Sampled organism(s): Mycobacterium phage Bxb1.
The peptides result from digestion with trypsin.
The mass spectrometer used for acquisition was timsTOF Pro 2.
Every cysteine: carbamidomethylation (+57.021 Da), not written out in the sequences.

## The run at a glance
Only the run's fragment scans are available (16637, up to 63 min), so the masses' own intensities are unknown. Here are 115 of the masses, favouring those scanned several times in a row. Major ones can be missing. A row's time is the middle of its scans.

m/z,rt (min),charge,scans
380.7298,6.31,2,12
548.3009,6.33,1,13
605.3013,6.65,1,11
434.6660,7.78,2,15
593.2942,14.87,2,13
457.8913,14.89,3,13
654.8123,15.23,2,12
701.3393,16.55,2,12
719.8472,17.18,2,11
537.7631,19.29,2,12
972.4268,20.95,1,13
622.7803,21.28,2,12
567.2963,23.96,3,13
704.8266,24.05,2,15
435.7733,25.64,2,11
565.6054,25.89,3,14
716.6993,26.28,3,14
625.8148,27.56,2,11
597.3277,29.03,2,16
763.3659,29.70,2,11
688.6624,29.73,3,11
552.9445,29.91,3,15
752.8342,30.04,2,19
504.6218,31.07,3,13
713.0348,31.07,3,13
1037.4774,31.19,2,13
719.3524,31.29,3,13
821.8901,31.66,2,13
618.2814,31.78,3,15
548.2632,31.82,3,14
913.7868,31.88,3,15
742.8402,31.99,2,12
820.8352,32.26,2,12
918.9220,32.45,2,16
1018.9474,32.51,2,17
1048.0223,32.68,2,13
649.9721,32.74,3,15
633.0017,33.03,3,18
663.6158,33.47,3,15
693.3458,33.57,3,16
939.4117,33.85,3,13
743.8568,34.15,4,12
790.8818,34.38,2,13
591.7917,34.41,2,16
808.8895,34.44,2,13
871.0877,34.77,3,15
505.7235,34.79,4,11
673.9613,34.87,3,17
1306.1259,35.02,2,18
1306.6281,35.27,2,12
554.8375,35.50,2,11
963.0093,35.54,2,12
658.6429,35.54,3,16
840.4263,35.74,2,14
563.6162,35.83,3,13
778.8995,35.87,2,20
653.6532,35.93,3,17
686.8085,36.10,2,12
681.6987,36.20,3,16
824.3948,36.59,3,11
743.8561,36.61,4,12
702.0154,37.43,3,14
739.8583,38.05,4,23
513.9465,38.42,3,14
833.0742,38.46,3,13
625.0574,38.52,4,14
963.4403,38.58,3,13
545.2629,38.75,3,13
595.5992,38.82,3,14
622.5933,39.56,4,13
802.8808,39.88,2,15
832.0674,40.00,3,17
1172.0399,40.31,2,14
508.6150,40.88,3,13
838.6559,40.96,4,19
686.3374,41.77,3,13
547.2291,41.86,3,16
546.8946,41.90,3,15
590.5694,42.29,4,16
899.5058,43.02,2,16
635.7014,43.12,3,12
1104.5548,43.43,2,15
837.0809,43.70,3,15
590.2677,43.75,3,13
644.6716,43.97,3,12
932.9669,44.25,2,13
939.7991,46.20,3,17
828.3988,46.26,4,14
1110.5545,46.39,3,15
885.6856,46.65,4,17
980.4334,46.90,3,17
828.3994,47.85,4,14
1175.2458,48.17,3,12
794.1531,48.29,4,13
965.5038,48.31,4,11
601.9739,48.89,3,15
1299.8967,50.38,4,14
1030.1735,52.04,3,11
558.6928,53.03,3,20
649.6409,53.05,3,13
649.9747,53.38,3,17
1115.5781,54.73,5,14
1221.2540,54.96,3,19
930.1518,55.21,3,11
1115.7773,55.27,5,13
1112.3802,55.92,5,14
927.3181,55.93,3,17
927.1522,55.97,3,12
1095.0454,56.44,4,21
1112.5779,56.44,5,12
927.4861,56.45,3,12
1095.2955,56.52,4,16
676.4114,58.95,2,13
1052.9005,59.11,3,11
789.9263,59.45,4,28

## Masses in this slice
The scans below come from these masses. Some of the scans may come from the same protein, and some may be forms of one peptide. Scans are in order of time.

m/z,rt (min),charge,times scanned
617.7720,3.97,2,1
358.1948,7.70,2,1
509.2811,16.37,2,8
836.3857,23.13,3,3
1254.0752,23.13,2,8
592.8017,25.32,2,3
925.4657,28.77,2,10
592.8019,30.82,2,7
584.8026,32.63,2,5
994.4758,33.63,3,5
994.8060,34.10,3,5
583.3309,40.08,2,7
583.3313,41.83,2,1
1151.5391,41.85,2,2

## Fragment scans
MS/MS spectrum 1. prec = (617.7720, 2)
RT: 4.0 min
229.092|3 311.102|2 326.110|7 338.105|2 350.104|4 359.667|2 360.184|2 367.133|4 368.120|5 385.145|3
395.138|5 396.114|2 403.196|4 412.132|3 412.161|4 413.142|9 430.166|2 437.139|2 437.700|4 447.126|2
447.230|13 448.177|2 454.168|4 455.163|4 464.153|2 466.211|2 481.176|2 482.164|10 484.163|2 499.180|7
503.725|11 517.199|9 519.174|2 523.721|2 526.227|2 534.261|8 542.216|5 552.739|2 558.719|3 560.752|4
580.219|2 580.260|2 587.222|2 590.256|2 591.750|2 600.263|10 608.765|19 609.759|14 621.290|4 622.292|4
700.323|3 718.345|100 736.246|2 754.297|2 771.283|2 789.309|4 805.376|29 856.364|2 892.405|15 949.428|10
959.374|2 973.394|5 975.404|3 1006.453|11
Top candidate: GGNGGSSPSSGQSR [confident]
Identified fragments:
- 229.092: b3+
- 326.110: b5-NH3+
- 403.196: y8++
- 413.142: b6-NH3+
- 430.166: b6+
- 437.700: y9-H2O++
- 447.230: y4+
- 466.211: y10-H2O++
- 503.725: y11++
- 517.199: b7+
- 534.261: y5+
- 560.752: y12++
- 580.260: y13-H2O++
- 608.765: parent-H2O++
- 621.290: y6+
- 718.345: y7+
- 771.283: b10-NH3+
- 805.376: y8+
- 892.405: y9+
- 949.428: y10+
- 973.394: b12+
- 1006.453: y11+

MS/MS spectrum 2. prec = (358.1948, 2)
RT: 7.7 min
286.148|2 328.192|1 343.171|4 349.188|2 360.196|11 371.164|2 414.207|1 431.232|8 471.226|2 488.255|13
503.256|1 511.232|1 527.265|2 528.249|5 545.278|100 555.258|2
Top candidate: GLGGAGGAR [confident]
Identified fragments:
- 286.148: y3-NH3+
- 343.171: y4-NH3+
- 349.188: parent-H2O++
- 360.196: y4+
- 414.207: y5-NH3+
- 431.232: y5+
- 471.226: y6-NH3+
- 488.255: y6+
- 528.249: y7-NH3+
- 545.278: y7+

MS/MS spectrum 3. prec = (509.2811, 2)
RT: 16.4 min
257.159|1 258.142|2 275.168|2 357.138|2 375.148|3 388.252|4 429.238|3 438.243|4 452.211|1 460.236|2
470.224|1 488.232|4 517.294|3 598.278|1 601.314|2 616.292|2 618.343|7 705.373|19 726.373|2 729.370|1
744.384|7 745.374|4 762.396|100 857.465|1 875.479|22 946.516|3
Top candidate: AAIGSTEIQK [confident]
Identified fragments:
- 257.159: y2-H2O+
- 258.142: y2-NH3+
- 275.168: y2+
- 375.148: internal GSTE
- 388.252: y3+
- 429.238: y8-H2O++
- 438.243: y8++
- 517.294: y4+
- 601.314: y5-NH3+
- 618.343: y5+
- 705.373: y6+
- 744.384: y7-H2O+
- 745.374: y7-NH3+
- 762.396: y7+
- 857.465: y8-H2O+
- 875.479: y8+
- 946.516: y9+

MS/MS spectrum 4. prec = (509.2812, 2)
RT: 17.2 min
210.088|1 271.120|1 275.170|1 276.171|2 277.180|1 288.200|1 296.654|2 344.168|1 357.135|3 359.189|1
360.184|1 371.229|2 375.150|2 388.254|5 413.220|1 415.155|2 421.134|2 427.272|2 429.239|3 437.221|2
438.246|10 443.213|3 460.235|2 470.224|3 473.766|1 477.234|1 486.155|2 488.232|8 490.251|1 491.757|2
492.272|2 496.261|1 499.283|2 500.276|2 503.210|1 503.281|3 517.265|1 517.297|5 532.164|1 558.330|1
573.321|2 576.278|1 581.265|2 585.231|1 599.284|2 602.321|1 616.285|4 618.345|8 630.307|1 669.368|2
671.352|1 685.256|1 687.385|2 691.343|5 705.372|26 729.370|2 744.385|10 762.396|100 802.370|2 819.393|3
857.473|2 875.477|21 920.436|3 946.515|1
Same precursor as scan 3. The peaks in common include scan 3's y3+, y4+, y5+, y6+, y7+, y8+, y8++ and y9+.
Top candidate: AAIGSTEIQK [confident]
Identified fragments:
- 275.170: y2+
- 359.189: internal IGST
- 371.229: y3-NH3+
- 375.150: internal GSTE
- 388.254: y3+
- 429.239: y8-H2O++
- 438.246: y8++
- 473.766: y9++
- 499.283: y4-H2O+
- 500.276: parent-H2O++
- 517.297: y4+
- 618.345: y5+
- 630.307: b7+
- 705.372: y6+
- 744.385: y7-H2O+
- 762.396: y7+
- 857.473: y8-H2O+
- 875.477: y8+
- 946.515: y9+

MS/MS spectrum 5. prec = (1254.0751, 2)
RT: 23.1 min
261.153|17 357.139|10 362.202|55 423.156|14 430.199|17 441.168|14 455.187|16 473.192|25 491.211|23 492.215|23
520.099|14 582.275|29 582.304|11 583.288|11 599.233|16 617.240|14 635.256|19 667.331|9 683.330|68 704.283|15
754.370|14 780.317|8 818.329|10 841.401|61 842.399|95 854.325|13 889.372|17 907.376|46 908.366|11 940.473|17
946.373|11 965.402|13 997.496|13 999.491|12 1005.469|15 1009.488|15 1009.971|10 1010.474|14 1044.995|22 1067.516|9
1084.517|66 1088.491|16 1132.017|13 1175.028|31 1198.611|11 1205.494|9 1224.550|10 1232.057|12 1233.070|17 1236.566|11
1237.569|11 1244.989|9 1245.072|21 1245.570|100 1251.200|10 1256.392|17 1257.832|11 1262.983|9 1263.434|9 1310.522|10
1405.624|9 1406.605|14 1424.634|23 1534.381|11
Top candidate: GTSSSASGSGGAGGTTSISGVSATGYTGGK [fairly confident]
Identified fragments:
- 261.153: y3+
- 362.202: y4+
- 473.192: b6-H2O+
- 491.211: b6+
- 582.275: y6+
- 617.240: b8-H2O+
- 635.256: b8+
- 683.330: y7+
- 704.283: b9-H2O+
- 754.370: y8+
- 818.329: b11-H2O+
- 841.401: y9+
- 889.372: b12-H2O+
- 907.376: b12+
- 940.473: y10+
- 946.373: b13-H2O+
- 997.496: y11+
- 1067.516: y12-NH3+
- 1084.517: y12+
- 1175.028: y28++
- 1205.494: b16-H2O+
- 1245.072: parent-H2O++
- 1245.570: parent-NH3++
- 1310.522: b17+
- 1405.624: b18-H2O+

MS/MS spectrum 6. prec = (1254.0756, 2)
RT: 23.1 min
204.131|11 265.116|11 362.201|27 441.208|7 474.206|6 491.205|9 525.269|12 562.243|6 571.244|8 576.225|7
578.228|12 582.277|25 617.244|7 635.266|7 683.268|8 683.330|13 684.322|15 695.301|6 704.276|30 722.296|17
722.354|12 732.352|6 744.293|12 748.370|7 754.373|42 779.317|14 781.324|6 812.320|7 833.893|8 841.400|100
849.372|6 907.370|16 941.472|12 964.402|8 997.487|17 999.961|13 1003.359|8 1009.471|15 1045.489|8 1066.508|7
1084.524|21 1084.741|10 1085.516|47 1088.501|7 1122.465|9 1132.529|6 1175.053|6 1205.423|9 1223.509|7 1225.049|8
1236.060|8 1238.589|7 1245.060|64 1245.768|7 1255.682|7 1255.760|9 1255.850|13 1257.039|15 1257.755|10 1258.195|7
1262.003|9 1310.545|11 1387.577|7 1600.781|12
The same precursor as scan 5 and at about the same time. Shared peaks include that scan's y4+, y6+, y7+, y8+, y9+, y11+, y12+ and y28++.
Top candidate: GTSSSASGSGGAGGTTSISGVSATGYTGGK [confident]
Identified fragments:
- 204.131: y2+
- 265.116: internal YT
- 362.201: y4+
- 491.205: b6+
- 525.269: y5+
- 582.277: y6+
- 617.244: b8-H2O+
- 635.266: b8+
- 683.330: y7+
- 704.276: b9-H2O+
- 722.296: b9+
- 754.373: y8+
- 779.317: b10+
- 841.400: y9+
- 907.370: b12+
- 964.402: b13+
- 997.487: y11+
- 999.961: y24-H2O++
- 1066.508: y12-H2O+
- 1084.524: y12+
- 1122.465: b15+
- 1175.053: y28++
- 1223.509: b16+
- 1245.060: parent-H2O++
- 1310.545: b17+
- 1600.781: y18+

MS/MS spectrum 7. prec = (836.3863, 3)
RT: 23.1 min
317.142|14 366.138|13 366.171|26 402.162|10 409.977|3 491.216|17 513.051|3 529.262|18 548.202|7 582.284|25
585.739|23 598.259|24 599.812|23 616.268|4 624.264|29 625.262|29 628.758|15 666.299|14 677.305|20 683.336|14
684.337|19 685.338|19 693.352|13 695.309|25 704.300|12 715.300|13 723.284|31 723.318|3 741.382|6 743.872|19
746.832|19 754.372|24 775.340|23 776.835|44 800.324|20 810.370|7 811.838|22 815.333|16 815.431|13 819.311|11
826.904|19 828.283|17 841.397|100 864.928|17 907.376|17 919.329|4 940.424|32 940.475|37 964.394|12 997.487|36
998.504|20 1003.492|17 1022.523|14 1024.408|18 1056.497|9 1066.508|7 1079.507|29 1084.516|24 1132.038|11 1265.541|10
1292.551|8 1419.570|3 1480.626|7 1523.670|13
Same neutral mass as scan 6, at another charge and at about the same time. Recurring here: scan 6's b12+, b13+, y6+, y7+, y8+, y9+, y11+ and y12+.
Top candidate: GTSSSASGSGGAGGTTSISGVSATGYTGGK [fairly confident]
Identified fragments:
- 402.162: b5-H2O+
- 491.216: b6+
- 582.284: y6+
- 666.299: y7-NH3+
- 683.336: y7+
- 684.337: y15-H2O++
- 693.352: y15++
- 743.872: y16++
- 754.372: y8+
- 841.397: y9+
- 864.928: y20++
- 907.376: b12+
- 940.475: y10+
- 964.394: b13+
- 997.487: y11+
- 1066.508: y12-H2O+
- 1079.507: y26-NH3++
- 1084.516: y12+
- 1292.551: b17-H2O+

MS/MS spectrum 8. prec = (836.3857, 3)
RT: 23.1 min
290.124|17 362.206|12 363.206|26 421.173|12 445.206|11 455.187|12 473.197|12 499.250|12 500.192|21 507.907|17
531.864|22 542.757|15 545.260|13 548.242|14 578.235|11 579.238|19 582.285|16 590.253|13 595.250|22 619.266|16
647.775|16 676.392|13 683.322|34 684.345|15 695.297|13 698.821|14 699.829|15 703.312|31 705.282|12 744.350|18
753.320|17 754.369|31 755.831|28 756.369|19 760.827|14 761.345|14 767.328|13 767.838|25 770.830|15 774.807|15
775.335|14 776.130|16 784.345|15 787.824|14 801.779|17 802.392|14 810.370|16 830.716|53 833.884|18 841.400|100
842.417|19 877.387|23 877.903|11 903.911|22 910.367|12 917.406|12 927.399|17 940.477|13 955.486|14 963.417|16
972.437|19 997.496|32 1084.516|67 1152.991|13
Same neutral mass as scan 5, at another charge and at about the same time. Shared peaks include that scan's y4+, y6+, y7+, y8+, y9+, y10+, y11+ and y12+.
Top candidate: GTSSSASGSGGAGGTTSISGVSATGYTGGK [fairly confident]
Identified fragments:
- 362.206: y4+
- 473.197: b6-H2O+
- 499.250: y11++
- 542.757: y12++
- 578.235: b7+
- 582.285: y6+
- 683.322: y7+
- 684.345: y15-H2O++
- 754.369: y8+
- 830.716: parent-NH3+++
- 841.400: y9+
- 940.477: y10+
- 997.496: y11+
- 1084.516: y12+

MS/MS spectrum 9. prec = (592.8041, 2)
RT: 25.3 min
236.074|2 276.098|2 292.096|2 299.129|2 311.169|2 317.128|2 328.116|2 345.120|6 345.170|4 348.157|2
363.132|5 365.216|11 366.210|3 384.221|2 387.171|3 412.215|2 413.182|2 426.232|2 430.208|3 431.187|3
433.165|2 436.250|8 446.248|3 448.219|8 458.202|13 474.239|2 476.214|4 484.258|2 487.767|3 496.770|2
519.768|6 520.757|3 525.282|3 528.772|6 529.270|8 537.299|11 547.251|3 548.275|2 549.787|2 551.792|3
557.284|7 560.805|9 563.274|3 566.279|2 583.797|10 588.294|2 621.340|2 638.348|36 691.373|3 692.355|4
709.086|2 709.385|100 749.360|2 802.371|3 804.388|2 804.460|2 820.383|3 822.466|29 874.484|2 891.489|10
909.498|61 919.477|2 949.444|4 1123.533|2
Top candidate: AGM[Oxidation]SLATTAFAK [confident]
Identified fragments:
- 276.098: b3+
- 292.096: internal GM[Oxidation]S
- 311.169: y6-NH3++
- 345.120: b4-H2O+
- 348.157: internal M[Oxidation]SL
- 363.132: b4+
- 365.216: y3+
- 412.215: b5-CH4SO+
- 436.250: y4+
- 446.248: y9-H2O++
- 448.219: a5+
- 458.202: b5-H2O+
- 476.214: b5+
- 496.770: y10-CH4SO++
- 519.768: y10-H2O++
- 525.282: y11-CH4SO++
- 528.772: y10++
- 529.270: y10++ iso1
- 537.299: y5+
- 547.251: b6+
- 548.275: y11-H2O++
- 557.284: y11++
- 583.797: parent-H2O++
- 638.348: y6+
- 691.373: y7-H2O+
- 692.355: y7-NH3+
- 709.385: y7+
- 802.371: b9-H2O+
- 804.460: y8-H2O+
- 820.383: b9+
- 822.466: y8+
- 891.489: y9-H2O+
- 909.498: y9+
- 949.444: b10-H2O+

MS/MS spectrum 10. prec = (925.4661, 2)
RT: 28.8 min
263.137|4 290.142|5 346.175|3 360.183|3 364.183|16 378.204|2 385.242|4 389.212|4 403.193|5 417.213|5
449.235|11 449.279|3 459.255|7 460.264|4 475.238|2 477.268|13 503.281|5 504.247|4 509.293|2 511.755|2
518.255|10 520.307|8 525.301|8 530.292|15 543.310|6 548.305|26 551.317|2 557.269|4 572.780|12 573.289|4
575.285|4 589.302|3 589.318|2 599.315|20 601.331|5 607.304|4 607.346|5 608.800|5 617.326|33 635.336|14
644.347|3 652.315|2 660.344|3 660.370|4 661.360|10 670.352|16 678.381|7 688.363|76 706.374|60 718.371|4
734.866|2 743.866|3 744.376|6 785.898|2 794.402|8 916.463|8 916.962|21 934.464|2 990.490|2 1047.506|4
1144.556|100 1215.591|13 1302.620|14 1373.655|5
Top candidate: VYTLASAPGGSQTVEVDR [confident]
Identified fragments:
- 263.137: b2+
- 290.142: y2+
- 346.175: b3-H2O+
- 364.183: b3+
- 389.212: y3+
- 449.235: internal YTLA
- 459.255: b4-H2O+
- 477.268: b4+
- 518.255: y4+
- 520.307: a5+
- 530.292: b5-H2O+
- 548.305: b5+
- 572.780: y11++
- 599.315: y5-H2O+
- 607.346: a6+
- 617.326: y5+
- 635.336: b6+
- 678.381: a7+
- 688.363: b7-H2O+
- 706.374: b7+
- 718.371: y6+
- 734.866: y15-H2O++
- 743.866: y15++
- 794.402: y16++
- 916.463: parent-H2O++
- 990.490: y9+
- 1047.506: y10+
- 1144.556: y11+
- 1215.591: y12+
- 1302.620: y13+
- 1373.655: y14+

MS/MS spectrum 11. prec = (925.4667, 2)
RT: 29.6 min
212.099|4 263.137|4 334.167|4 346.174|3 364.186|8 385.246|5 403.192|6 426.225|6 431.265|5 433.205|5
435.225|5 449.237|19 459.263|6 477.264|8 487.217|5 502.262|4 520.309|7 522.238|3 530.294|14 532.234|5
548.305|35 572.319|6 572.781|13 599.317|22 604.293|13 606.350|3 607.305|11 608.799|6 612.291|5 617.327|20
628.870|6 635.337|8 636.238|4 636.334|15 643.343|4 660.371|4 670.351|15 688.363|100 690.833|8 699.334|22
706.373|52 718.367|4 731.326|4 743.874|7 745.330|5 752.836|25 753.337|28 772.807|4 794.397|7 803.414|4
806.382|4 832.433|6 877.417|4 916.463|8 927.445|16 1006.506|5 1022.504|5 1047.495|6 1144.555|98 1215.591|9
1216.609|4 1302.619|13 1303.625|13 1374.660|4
The same precursor as scan 10. Recurring here: that scan's y6+, y10+, y11+, y11++, y12+, y13+, y15++ and y16++.
Top candidate: VYTLASAPGGSQTVEVDR [confident]
Identified fragments:
- 263.137: b2+
- 346.174: b3-H2O+
- 364.186: b3+
- 449.237: internal YTLA
- 459.263: b4-H2O+
- 477.264: b4+
- 520.309: a5+
- 530.294: b5-H2O+
- 548.305: b5+
- 572.781: y11++
- 599.317: y5-H2O+
- 617.327: y5+
- 635.337: b6+
- 688.363: b7-H2O+
- 706.373: b7+
- 718.367: y6+
- 743.874: y15++
- 794.397: y16++
- 916.463: parent-H2O++
- 1047.495: y10+
- 1144.555: y11+
- 1215.591: y12+
- 1302.619: y13+
- 1303.625: y13+ iso1

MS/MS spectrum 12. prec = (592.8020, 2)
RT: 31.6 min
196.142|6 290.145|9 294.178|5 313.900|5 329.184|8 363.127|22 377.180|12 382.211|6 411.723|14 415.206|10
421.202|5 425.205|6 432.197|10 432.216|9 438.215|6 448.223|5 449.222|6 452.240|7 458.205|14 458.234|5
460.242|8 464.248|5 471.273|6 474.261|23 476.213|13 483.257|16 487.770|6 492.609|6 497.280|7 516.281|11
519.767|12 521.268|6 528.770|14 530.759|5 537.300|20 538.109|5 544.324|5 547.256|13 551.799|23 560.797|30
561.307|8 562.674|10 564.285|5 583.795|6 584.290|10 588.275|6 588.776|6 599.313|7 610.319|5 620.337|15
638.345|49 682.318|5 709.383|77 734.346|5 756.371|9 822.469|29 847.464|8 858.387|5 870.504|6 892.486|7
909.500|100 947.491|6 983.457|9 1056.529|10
Same precursor as scan 9, but 6 min later. The peaks in common include scan 9's b5+, b6+, y5+, y6+, y7+, y8+, y9+ and y10++.
Top candidate: AGM[Oxidation]SLATTAFAK [confident]
Identified fragments:
- 363.127: b4+
- 448.223: a5+
- 458.205: b5-H2O+
- 476.213: b5+
- 483.257: b6-CH4SO+
- 519.767: y10-H2O++
- 528.770: y10++
- 537.300: y5+
- 547.256: b6+
- 560.797: parent-CH4SO++
- 583.795: parent-H2O++
- 584.290: parent-NH3++
- 620.337: y6-H2O+
- 638.345: y6+
- 709.383: y7+
- 822.469: y8+
- 892.486: y9-NH3+
- 909.500: y9+
- 1056.529: y10+

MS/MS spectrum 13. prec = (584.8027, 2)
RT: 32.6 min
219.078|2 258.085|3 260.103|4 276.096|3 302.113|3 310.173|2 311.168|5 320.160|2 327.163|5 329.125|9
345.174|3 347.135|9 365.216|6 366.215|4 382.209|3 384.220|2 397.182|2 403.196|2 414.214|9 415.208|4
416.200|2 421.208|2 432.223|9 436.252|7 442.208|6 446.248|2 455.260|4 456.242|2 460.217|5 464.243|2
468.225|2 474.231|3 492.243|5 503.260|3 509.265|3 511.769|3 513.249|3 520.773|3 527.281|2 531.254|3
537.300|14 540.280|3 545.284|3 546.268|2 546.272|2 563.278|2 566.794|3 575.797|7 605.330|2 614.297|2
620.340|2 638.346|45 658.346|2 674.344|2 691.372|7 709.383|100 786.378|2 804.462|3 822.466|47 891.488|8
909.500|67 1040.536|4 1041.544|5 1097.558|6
Compared with scan 12, the neutral mass is about 16.00 Da lighter. The peaks in common include scan 12's y5+, y6+, y7+, y8+ and y9+. Moved by the same mass, divided by the ion's charge: that scan's b4+ to 347.135, b5+ to 460.217, b6+ to 531.254, y10+ to 1040.536, y10++ to 520.773.
Top candidate: AGMSLATTAFAK [confident]
Identified fragments:
- 219.078: internal MS
- 260.103: b3+
- 311.168: y6-NH3++
- 320.160: internal TAF
- 329.125: b4-H2O+
- 345.174: internal ATTA
- 347.135: b4+
- 365.216: y3+
- 403.196: internal MSLA
- 421.208: internal TTAF
- 432.223: a5+
- 436.252: y4+
- 442.208: b5-H2O+
- 446.248: y9-H2O++
- 460.217: b5+
- 503.260: a6+
- 511.769: y10-H2O++
- 513.249: b6-H2O+
- 520.773: y10++
- 531.254: b6+
- 537.300: y5+
- 540.280: y11-H2O++
- 575.797: parent-H2O++
- 614.297: b7-H2O+
- 620.340: y6-H2O+
- 638.346: y6+
- 691.372: y7-H2O+
- 709.383: y7+
- 786.378: b9-H2O+
- 804.462: y8-H2O+
- 822.466: y8+
- 891.488: y9-H2O+
- 909.500: y9+
- 1040.536: y10+
- 1041.544: y10+ iso1
- 1097.558: y11+

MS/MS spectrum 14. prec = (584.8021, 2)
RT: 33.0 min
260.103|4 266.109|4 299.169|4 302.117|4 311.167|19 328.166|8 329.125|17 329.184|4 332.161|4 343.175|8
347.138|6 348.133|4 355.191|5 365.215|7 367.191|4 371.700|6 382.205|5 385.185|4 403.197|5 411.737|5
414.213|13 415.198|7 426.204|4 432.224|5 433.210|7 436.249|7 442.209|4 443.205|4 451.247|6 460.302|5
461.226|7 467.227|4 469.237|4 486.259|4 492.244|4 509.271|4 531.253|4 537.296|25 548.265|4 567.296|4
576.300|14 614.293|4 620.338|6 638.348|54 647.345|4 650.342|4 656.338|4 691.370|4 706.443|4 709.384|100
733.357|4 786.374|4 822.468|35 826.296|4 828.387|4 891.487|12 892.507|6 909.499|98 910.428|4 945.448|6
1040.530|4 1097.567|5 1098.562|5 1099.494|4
Same precursor as scan 13 and at about the same time. Shared peaks include scan 13's y4+, y5+, y6+, y7+, y8+, y9+, y10+ and y11+.
Top candidate: AGMSLATTAFAK [confident]
Identified fragments:
- 260.103: b3+
- 311.167: y6-NH3++
- 329.125: b4-H2O+
- 332.161: internal MSL
- 347.138: b4+
- 355.191: y7++
- 365.215: y3+
- 403.197: internal MSLA
- 411.737: y8++
- 436.249: y4+
- 442.209: b5-H2O+
- 531.253: b6+
- 537.296: y5+
- 576.300: parent-NH3++
- 614.293: b7-H2O+
- 620.338: y6-H2O+
- 638.348: y6+
- 691.370: y7-H2O+
- 709.384: y7+
- 733.357: b8+
- 786.374: b9-H2O+
- 822.468: y8+
- 891.487: y9-H2O+
- 909.499: y9+
- 1040.530: y10+
- 1097.567: y11+
- 1098.562: y11+ iso1

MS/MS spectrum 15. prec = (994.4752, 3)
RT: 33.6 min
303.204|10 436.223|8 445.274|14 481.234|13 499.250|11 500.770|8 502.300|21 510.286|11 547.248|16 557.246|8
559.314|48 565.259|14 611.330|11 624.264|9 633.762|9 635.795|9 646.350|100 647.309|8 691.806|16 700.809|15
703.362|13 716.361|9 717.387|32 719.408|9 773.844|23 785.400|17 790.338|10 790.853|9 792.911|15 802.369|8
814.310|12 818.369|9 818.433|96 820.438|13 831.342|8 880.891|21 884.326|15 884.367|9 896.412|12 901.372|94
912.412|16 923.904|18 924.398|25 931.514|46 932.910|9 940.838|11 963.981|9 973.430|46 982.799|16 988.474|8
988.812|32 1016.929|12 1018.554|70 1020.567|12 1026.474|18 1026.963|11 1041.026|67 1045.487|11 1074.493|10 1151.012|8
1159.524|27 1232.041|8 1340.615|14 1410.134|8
Top candidate: AAGSSNGNNGAPGGSTVFSSGSVSLTASGGAAGVK [fairly confident]
Identified fragments:
- 303.204: y3+
- 445.274: y5+
- 499.250: internal PGGSTV
- 500.770: y12-H2O++
- 502.300: y6+
- 559.314: y7+
- 646.350: y8+
- 717.387: y9+
- 818.433: y10+
- 901.372: b11+
- 931.514: y11+
- 963.981: y22++
- 988.474: parent-H2O+++
- 988.812: parent-NH3+++
- 1018.554: y12+
- 1041.026: y24++

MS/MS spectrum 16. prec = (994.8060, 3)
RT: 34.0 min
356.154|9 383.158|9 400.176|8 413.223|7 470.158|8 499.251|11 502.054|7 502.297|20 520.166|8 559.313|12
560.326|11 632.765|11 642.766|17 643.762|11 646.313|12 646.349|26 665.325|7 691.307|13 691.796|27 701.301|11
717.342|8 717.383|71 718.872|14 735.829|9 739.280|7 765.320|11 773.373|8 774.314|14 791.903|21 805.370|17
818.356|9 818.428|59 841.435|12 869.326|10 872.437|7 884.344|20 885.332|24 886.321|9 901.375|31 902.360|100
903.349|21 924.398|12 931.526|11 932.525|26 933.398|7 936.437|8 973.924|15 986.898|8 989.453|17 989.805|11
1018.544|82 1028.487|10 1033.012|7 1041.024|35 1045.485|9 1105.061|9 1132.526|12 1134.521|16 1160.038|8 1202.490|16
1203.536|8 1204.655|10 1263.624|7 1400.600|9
Top candidate: AAGSSN[Deamidated]GNNGAPGGSTVFSSGSVSLTASGGAAGVK [tentative] or AAGSSNGNN[Deamidated]GAPGGSTVFSSGSVSLTASGGAAGVK [doubtful] or AAGSSNGN[Deamidated]NGAPGGSTVFSSGSVSLTASGGAAGVK [doubtful]
The doubt is over which residue is modified.
Identified fragments (first sequence):
- 356.154: b5-H2O+
- 499.251: internal PGGSTV
- 502.297: y6+
- 559.313: y7+
- 646.349: y8+
- 717.383: y9+
- 774.314: b9+
- 791.903: y18++
- 818.428: y10+
- 841.435: y19++
- 884.344: b11-H2O+
- 885.332: b11-NH3+
- 902.360: b11+
- 931.526: y11+
- 1018.544: y12+
- 1041.024: y24++
- 1105.061: y26++
- 1204.655: y14+
- 1400.600: b17+

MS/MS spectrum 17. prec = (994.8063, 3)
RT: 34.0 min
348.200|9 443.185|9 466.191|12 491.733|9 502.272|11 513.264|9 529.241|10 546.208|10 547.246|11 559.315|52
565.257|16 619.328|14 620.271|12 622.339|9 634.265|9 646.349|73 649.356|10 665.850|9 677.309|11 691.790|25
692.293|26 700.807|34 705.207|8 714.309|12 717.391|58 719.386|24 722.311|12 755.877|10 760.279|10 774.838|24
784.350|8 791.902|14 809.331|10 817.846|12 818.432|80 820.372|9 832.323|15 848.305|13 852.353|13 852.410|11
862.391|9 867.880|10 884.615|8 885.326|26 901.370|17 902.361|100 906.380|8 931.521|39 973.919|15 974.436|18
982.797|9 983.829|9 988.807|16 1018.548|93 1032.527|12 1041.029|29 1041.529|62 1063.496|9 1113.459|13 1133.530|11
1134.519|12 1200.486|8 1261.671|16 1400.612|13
Relative to scan 15, the neutral mass is about 0.99 Da heavier. Shared peaks include scan 15's y7+, y8+, y9+, y10+, y11+, y12+ and y24++. Shifted by that mass: that scan's b11+ to 902.361.
Top candidate: AAGSSN[Deamidated]GNNGAPGGSTVFSSGSVSLTASGGAAGVK [tentative] or AAGSSNGNN[Deamidated]GAPGGSTVFSSGSVSLTASGGAAGVK [doubtful]
The doubt is over which residue is modified.
Identified fragments (first sequence):
- 546.208: b7+
- 559.315: y7+
- 622.339: y15-H2O++
- 646.349: y8+
- 665.850: y16-H2O++
- 717.391: y9+
- 791.902: y18++
- 818.432: y10+
- 885.326: b11-NH3+
- 902.361: b11+
- 931.521: y11+
- 988.807: parent-H2O+++
- 1018.548: y12+
- 1032.527: y24-NH3++
- 1041.029: y24++
- 1041.529: y24++ iso1
- 1113.459: b14+
- 1200.486: b15+
- 1261.671: y15+
- 1400.612: b17+

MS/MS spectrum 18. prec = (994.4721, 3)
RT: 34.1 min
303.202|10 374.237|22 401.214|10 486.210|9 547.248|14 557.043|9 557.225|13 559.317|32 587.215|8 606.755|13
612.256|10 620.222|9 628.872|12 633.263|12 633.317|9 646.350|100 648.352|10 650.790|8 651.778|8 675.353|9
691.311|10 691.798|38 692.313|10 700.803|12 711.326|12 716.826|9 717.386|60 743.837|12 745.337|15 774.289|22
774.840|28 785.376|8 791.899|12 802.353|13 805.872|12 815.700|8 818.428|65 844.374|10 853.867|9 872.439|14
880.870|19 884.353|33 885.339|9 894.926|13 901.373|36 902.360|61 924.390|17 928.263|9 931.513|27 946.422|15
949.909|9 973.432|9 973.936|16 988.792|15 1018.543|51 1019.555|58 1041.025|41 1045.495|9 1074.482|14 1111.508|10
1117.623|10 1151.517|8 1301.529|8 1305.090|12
The same precursor as scan 15 and at about the same time. Recurring here: scan 15's y3+, y7+, y8+, y9+, y10+, y11+, y12+ and y24++.
Top candidate: AAGSSNGNNGAPGGSTVFSSGSVSLTASGGAAGVK [fairly confident]
Identified fragments:
- 303.202: y3+
- 374.237: y4+
- 401.214: y10-NH3++
- 559.317: y7+
- 646.350: y8+
- 717.386: y9+
- 791.899: y18++
- 818.428: y10+
- 884.353: b11-NH3+
- 901.373: b11+
- 931.513: y11+
- 988.792: parent-NH3+++
- 1018.543: y12+
- 1019.555: y12+ iso1
- 1041.025: y24++
- 1117.623: y13+

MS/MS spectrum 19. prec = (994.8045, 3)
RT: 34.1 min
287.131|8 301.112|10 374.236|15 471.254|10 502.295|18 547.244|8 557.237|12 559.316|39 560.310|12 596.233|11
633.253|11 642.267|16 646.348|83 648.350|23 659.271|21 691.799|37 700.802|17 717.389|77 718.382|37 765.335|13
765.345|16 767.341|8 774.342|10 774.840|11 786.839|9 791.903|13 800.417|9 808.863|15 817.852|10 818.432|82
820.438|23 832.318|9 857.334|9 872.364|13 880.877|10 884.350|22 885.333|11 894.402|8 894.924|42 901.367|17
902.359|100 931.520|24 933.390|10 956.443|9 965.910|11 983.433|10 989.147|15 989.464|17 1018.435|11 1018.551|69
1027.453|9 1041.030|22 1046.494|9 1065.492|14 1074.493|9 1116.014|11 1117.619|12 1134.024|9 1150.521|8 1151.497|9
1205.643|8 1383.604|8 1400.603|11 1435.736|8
Relative to scan 15, the neutral mass is about 0.99 Da heavier. The peaks in common include scan 15's y6+, y7+, y8+, y9+, y10+, y11+, y12+ and y24++. Moved by the same mass: that scan's b11+ to 902.359.
Top candidate: AAGSSNGNN[Deamidated]GAPGGSTVFSSGSVSLTASGGAAGVK [leaning] or AAGSSN[Deamidated]GNNGAPGGSTVFSSGSVSLTASGGAAGVK [doubtful]
The doubt is over which residue is modified.
Identified fragments (first sequence):
- 287.131: b4+
- 374.236: y4+
- 502.295: y6+
- 559.316: y7+
- 646.348: y8+
- 659.271: b8+
- 717.389: y9+
- 718.382: y17++
- 791.903: y18++
- 800.417: y10-H2O+
- 818.432: y10+
- 884.350: b11-H2O+
- 885.333: b11-NH3+
- 902.359: b11+
- 931.520: y11+
- 1018.551: y12+
- 1041.030: y24++
- 1117.619: y13+
- 1400.603: b17+
- 1435.736: y17+

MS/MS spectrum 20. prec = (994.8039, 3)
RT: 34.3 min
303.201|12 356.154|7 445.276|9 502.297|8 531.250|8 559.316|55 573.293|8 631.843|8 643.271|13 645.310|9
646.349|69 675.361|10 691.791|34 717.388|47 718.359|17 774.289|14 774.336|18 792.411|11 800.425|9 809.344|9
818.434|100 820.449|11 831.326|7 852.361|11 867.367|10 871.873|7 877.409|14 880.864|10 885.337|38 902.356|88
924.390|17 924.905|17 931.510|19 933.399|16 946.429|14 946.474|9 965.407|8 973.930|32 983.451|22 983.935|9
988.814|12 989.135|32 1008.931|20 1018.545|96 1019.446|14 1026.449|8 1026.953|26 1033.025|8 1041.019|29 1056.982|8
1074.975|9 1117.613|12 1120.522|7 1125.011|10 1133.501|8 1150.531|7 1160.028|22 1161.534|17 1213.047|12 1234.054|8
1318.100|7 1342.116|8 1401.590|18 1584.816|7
Top candidate: AAGSSNGNN[Deamidated]GAPGGSTVFSSGSVSLTASGGAAGVK [tentative] or AAGSSN[Deamidated]GNNGAPGGSTVFSSGSVSLTASGGAAGVK [tentative] or AAGSSNGN[Deamidated]NGAPGGSTVFSSGSVSLTASGGAAGVK [doubtful]
The doubt is over which residue is modified.
Identified fragments (first sequence):
- 303.201: y3+
- 356.154: b5-H2O+
- 445.276: y5+
- 502.297: y6+
- 559.316: y7+
- 646.349: y8+
- 717.388: y9+
- 718.359: y17++
- 774.289: b9+
- 800.425: y10-H2O+
- 818.434: y10+
- 831.326: b10+
- 885.337: b11-NH3+
- 902.356: b11+
- 931.510: y11+
- 989.135: parent-NH3+++
- 1018.545: y12+
- 1041.019: y24++
- 1117.613: y13+

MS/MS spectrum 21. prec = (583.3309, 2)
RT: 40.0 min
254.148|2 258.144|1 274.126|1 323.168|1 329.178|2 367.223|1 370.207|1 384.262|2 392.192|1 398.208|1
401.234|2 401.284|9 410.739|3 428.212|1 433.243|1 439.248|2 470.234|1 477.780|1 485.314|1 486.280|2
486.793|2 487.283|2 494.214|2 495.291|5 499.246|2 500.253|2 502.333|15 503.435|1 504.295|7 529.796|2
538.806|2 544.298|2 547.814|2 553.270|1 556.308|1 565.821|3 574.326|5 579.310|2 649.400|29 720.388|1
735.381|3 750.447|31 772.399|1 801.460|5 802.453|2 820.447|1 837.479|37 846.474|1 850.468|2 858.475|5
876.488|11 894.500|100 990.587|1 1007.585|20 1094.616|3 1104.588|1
Top candidate: ASLGSTFTLIR [confident]
Identified fragments:
- 254.148: b3-H2O+
- 258.144: internal SLG
- 329.178: b4+
- 384.262: y3-NH3+
- 401.284: y3+
- 495.291: y9-H2O++
- 499.246: b6-H2O+
- 502.333: y4+
- 504.295: y9++
- 538.806: y10-H2O++
- 547.814: y10++
- 574.326: parent-H2O++
- 649.400: y5+
- 750.447: y6+
- 820.447: y7-NH3+
- 837.479: y7+
- 876.488: y8-H2O+
- 894.500: y8+
- 1007.585: y9+
- 1094.616: y10+

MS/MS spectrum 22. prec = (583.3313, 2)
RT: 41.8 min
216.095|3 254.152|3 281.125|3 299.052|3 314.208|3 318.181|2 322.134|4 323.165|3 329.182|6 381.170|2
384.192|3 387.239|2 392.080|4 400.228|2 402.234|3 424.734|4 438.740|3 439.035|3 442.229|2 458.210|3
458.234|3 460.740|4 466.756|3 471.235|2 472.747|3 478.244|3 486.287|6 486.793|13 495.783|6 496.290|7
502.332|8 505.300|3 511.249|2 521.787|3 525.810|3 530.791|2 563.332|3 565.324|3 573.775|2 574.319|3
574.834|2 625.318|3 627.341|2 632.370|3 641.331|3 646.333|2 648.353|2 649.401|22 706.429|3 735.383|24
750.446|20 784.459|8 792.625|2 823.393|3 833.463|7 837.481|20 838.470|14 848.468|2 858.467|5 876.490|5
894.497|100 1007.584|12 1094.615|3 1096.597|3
Same precursor as scan 21, but 2 min later. Recurring here: that scan's b4+, y4+, y5+, y6+, y7+, y8+, y9+ and y10+.
Top candidate: ASLGSTFTLIR [confident]
Identified fragments:
- 254.152: b3-H2O+
- 329.182: b4+
- 495.783: y9-NH3++
- 502.332: y4+
- 574.319: parent-H2O++
- 632.370: y5-NH3+
- 649.401: y5+
- 750.446: y6+
- 837.481: y7+
- 876.490: y8-H2O+
- 894.497: y8+
- 1007.584: y9+
- 1094.615: y10+

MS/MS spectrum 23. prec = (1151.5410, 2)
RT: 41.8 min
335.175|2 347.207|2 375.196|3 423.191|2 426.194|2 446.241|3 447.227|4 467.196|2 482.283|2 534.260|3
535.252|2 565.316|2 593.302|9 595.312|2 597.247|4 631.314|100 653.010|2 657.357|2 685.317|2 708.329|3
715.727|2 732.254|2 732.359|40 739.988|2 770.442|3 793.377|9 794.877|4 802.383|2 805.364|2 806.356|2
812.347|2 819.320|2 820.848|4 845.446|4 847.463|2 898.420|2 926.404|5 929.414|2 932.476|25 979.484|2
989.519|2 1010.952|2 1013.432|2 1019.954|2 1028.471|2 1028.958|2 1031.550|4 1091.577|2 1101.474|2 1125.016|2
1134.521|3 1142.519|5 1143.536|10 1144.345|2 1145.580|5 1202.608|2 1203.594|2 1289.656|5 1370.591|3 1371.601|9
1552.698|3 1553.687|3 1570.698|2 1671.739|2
Top candidate: VFQAFDWSSSNVSLTPSGGTGR isolated at M+2 [tentative] or VFQAFDWSSSN[Deamidated]VSLTPSGGTGR isolated at M+1 [doubtful]
The extra dalton could be deamidation or an isotope peak.
Identified fragments (first sequence):
- 347.207: a3+
- 375.196: b3+
- 446.241: b4+
- 447.227: y5+
- 534.260: y6+
- 593.302: b5+
- 631.314: y7+
- 708.329: b6+
- 732.359: y8+
- 845.446: y9+
- 932.476: y10+
- 1031.550: y11+
- 1145.580: y12+

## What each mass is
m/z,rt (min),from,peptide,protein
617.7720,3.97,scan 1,GGNGGSSPSSGQSR,Glycine-rich domain-containing protein (Q9B088)
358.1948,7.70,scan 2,GLGGAGGAR,Glycine-rich domain-containing protein (Q9B088)
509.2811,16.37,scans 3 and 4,AAIGSTEIQK,Minor tail protein (Q9B0B6)
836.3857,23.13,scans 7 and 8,GTSSSASGSGGAGGTTSISGVSATGYTGGK,Glycine-rich domain-containing protein (Q9B088)
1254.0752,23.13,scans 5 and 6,GTSSSASGSGGAGGTTSISGVSATGYTGGK,Glycine-rich domain-containing protein (Q9B088)
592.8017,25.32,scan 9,AGM[Oxidation]SLATTAFAK,Minor tail protein (Q9B0B6)
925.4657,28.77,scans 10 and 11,VYTLASAPGGSQTVEVDR,Minor tail protein (Q9B0B6)
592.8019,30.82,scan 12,AGM[Oxidation]SLATTAFAK,Minor tail protein (Q9B0B6)
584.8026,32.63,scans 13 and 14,AGMSLATTAFAK,Minor tail protein (Q9B0B6)
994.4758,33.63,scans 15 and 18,AAGSSNGNNGAPGGSTVFSSGSVSLTASGGAAGVK,Glycine-rich domain-containing protein (Q9B088)
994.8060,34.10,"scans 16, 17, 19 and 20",AAGSSNGNN[Deamidated]GAPGGSTVFSSGSVSLTASGGAAGVK (site uncertain),Glycine-rich domain-containing protein (Q9B088)
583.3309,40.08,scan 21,ASLGSTFTLIR,Glycine-rich domain-containing protein (Q9B088)
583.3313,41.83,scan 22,ASLGSTFTLIR,Glycine-rich domain-containing protein (Q9B088)
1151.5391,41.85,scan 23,VFQAFDWSSSNVSLTPSGGTGR isolated at M+2 (uncertain),Minor tail protein (Q9B0B6)

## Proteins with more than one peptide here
- Scans 1, 2, 5, 6, 7, 8, 15, 16, 18, 19, 20, 21 and 22: 5 peptides of Glycine-rich domain-containing protein (33, Q9B088). These scans cover residues 105-203 of its 267 residues. Scan 17 may belong here too.
- Scans 3, 4, 9, 10, 11, 12, 13, 14 and 23: 4 peptides of Minor tail protein (5, Q9B0B6). These scans cover residues 2-23, 110-127 and 172-193 of its 236 residues.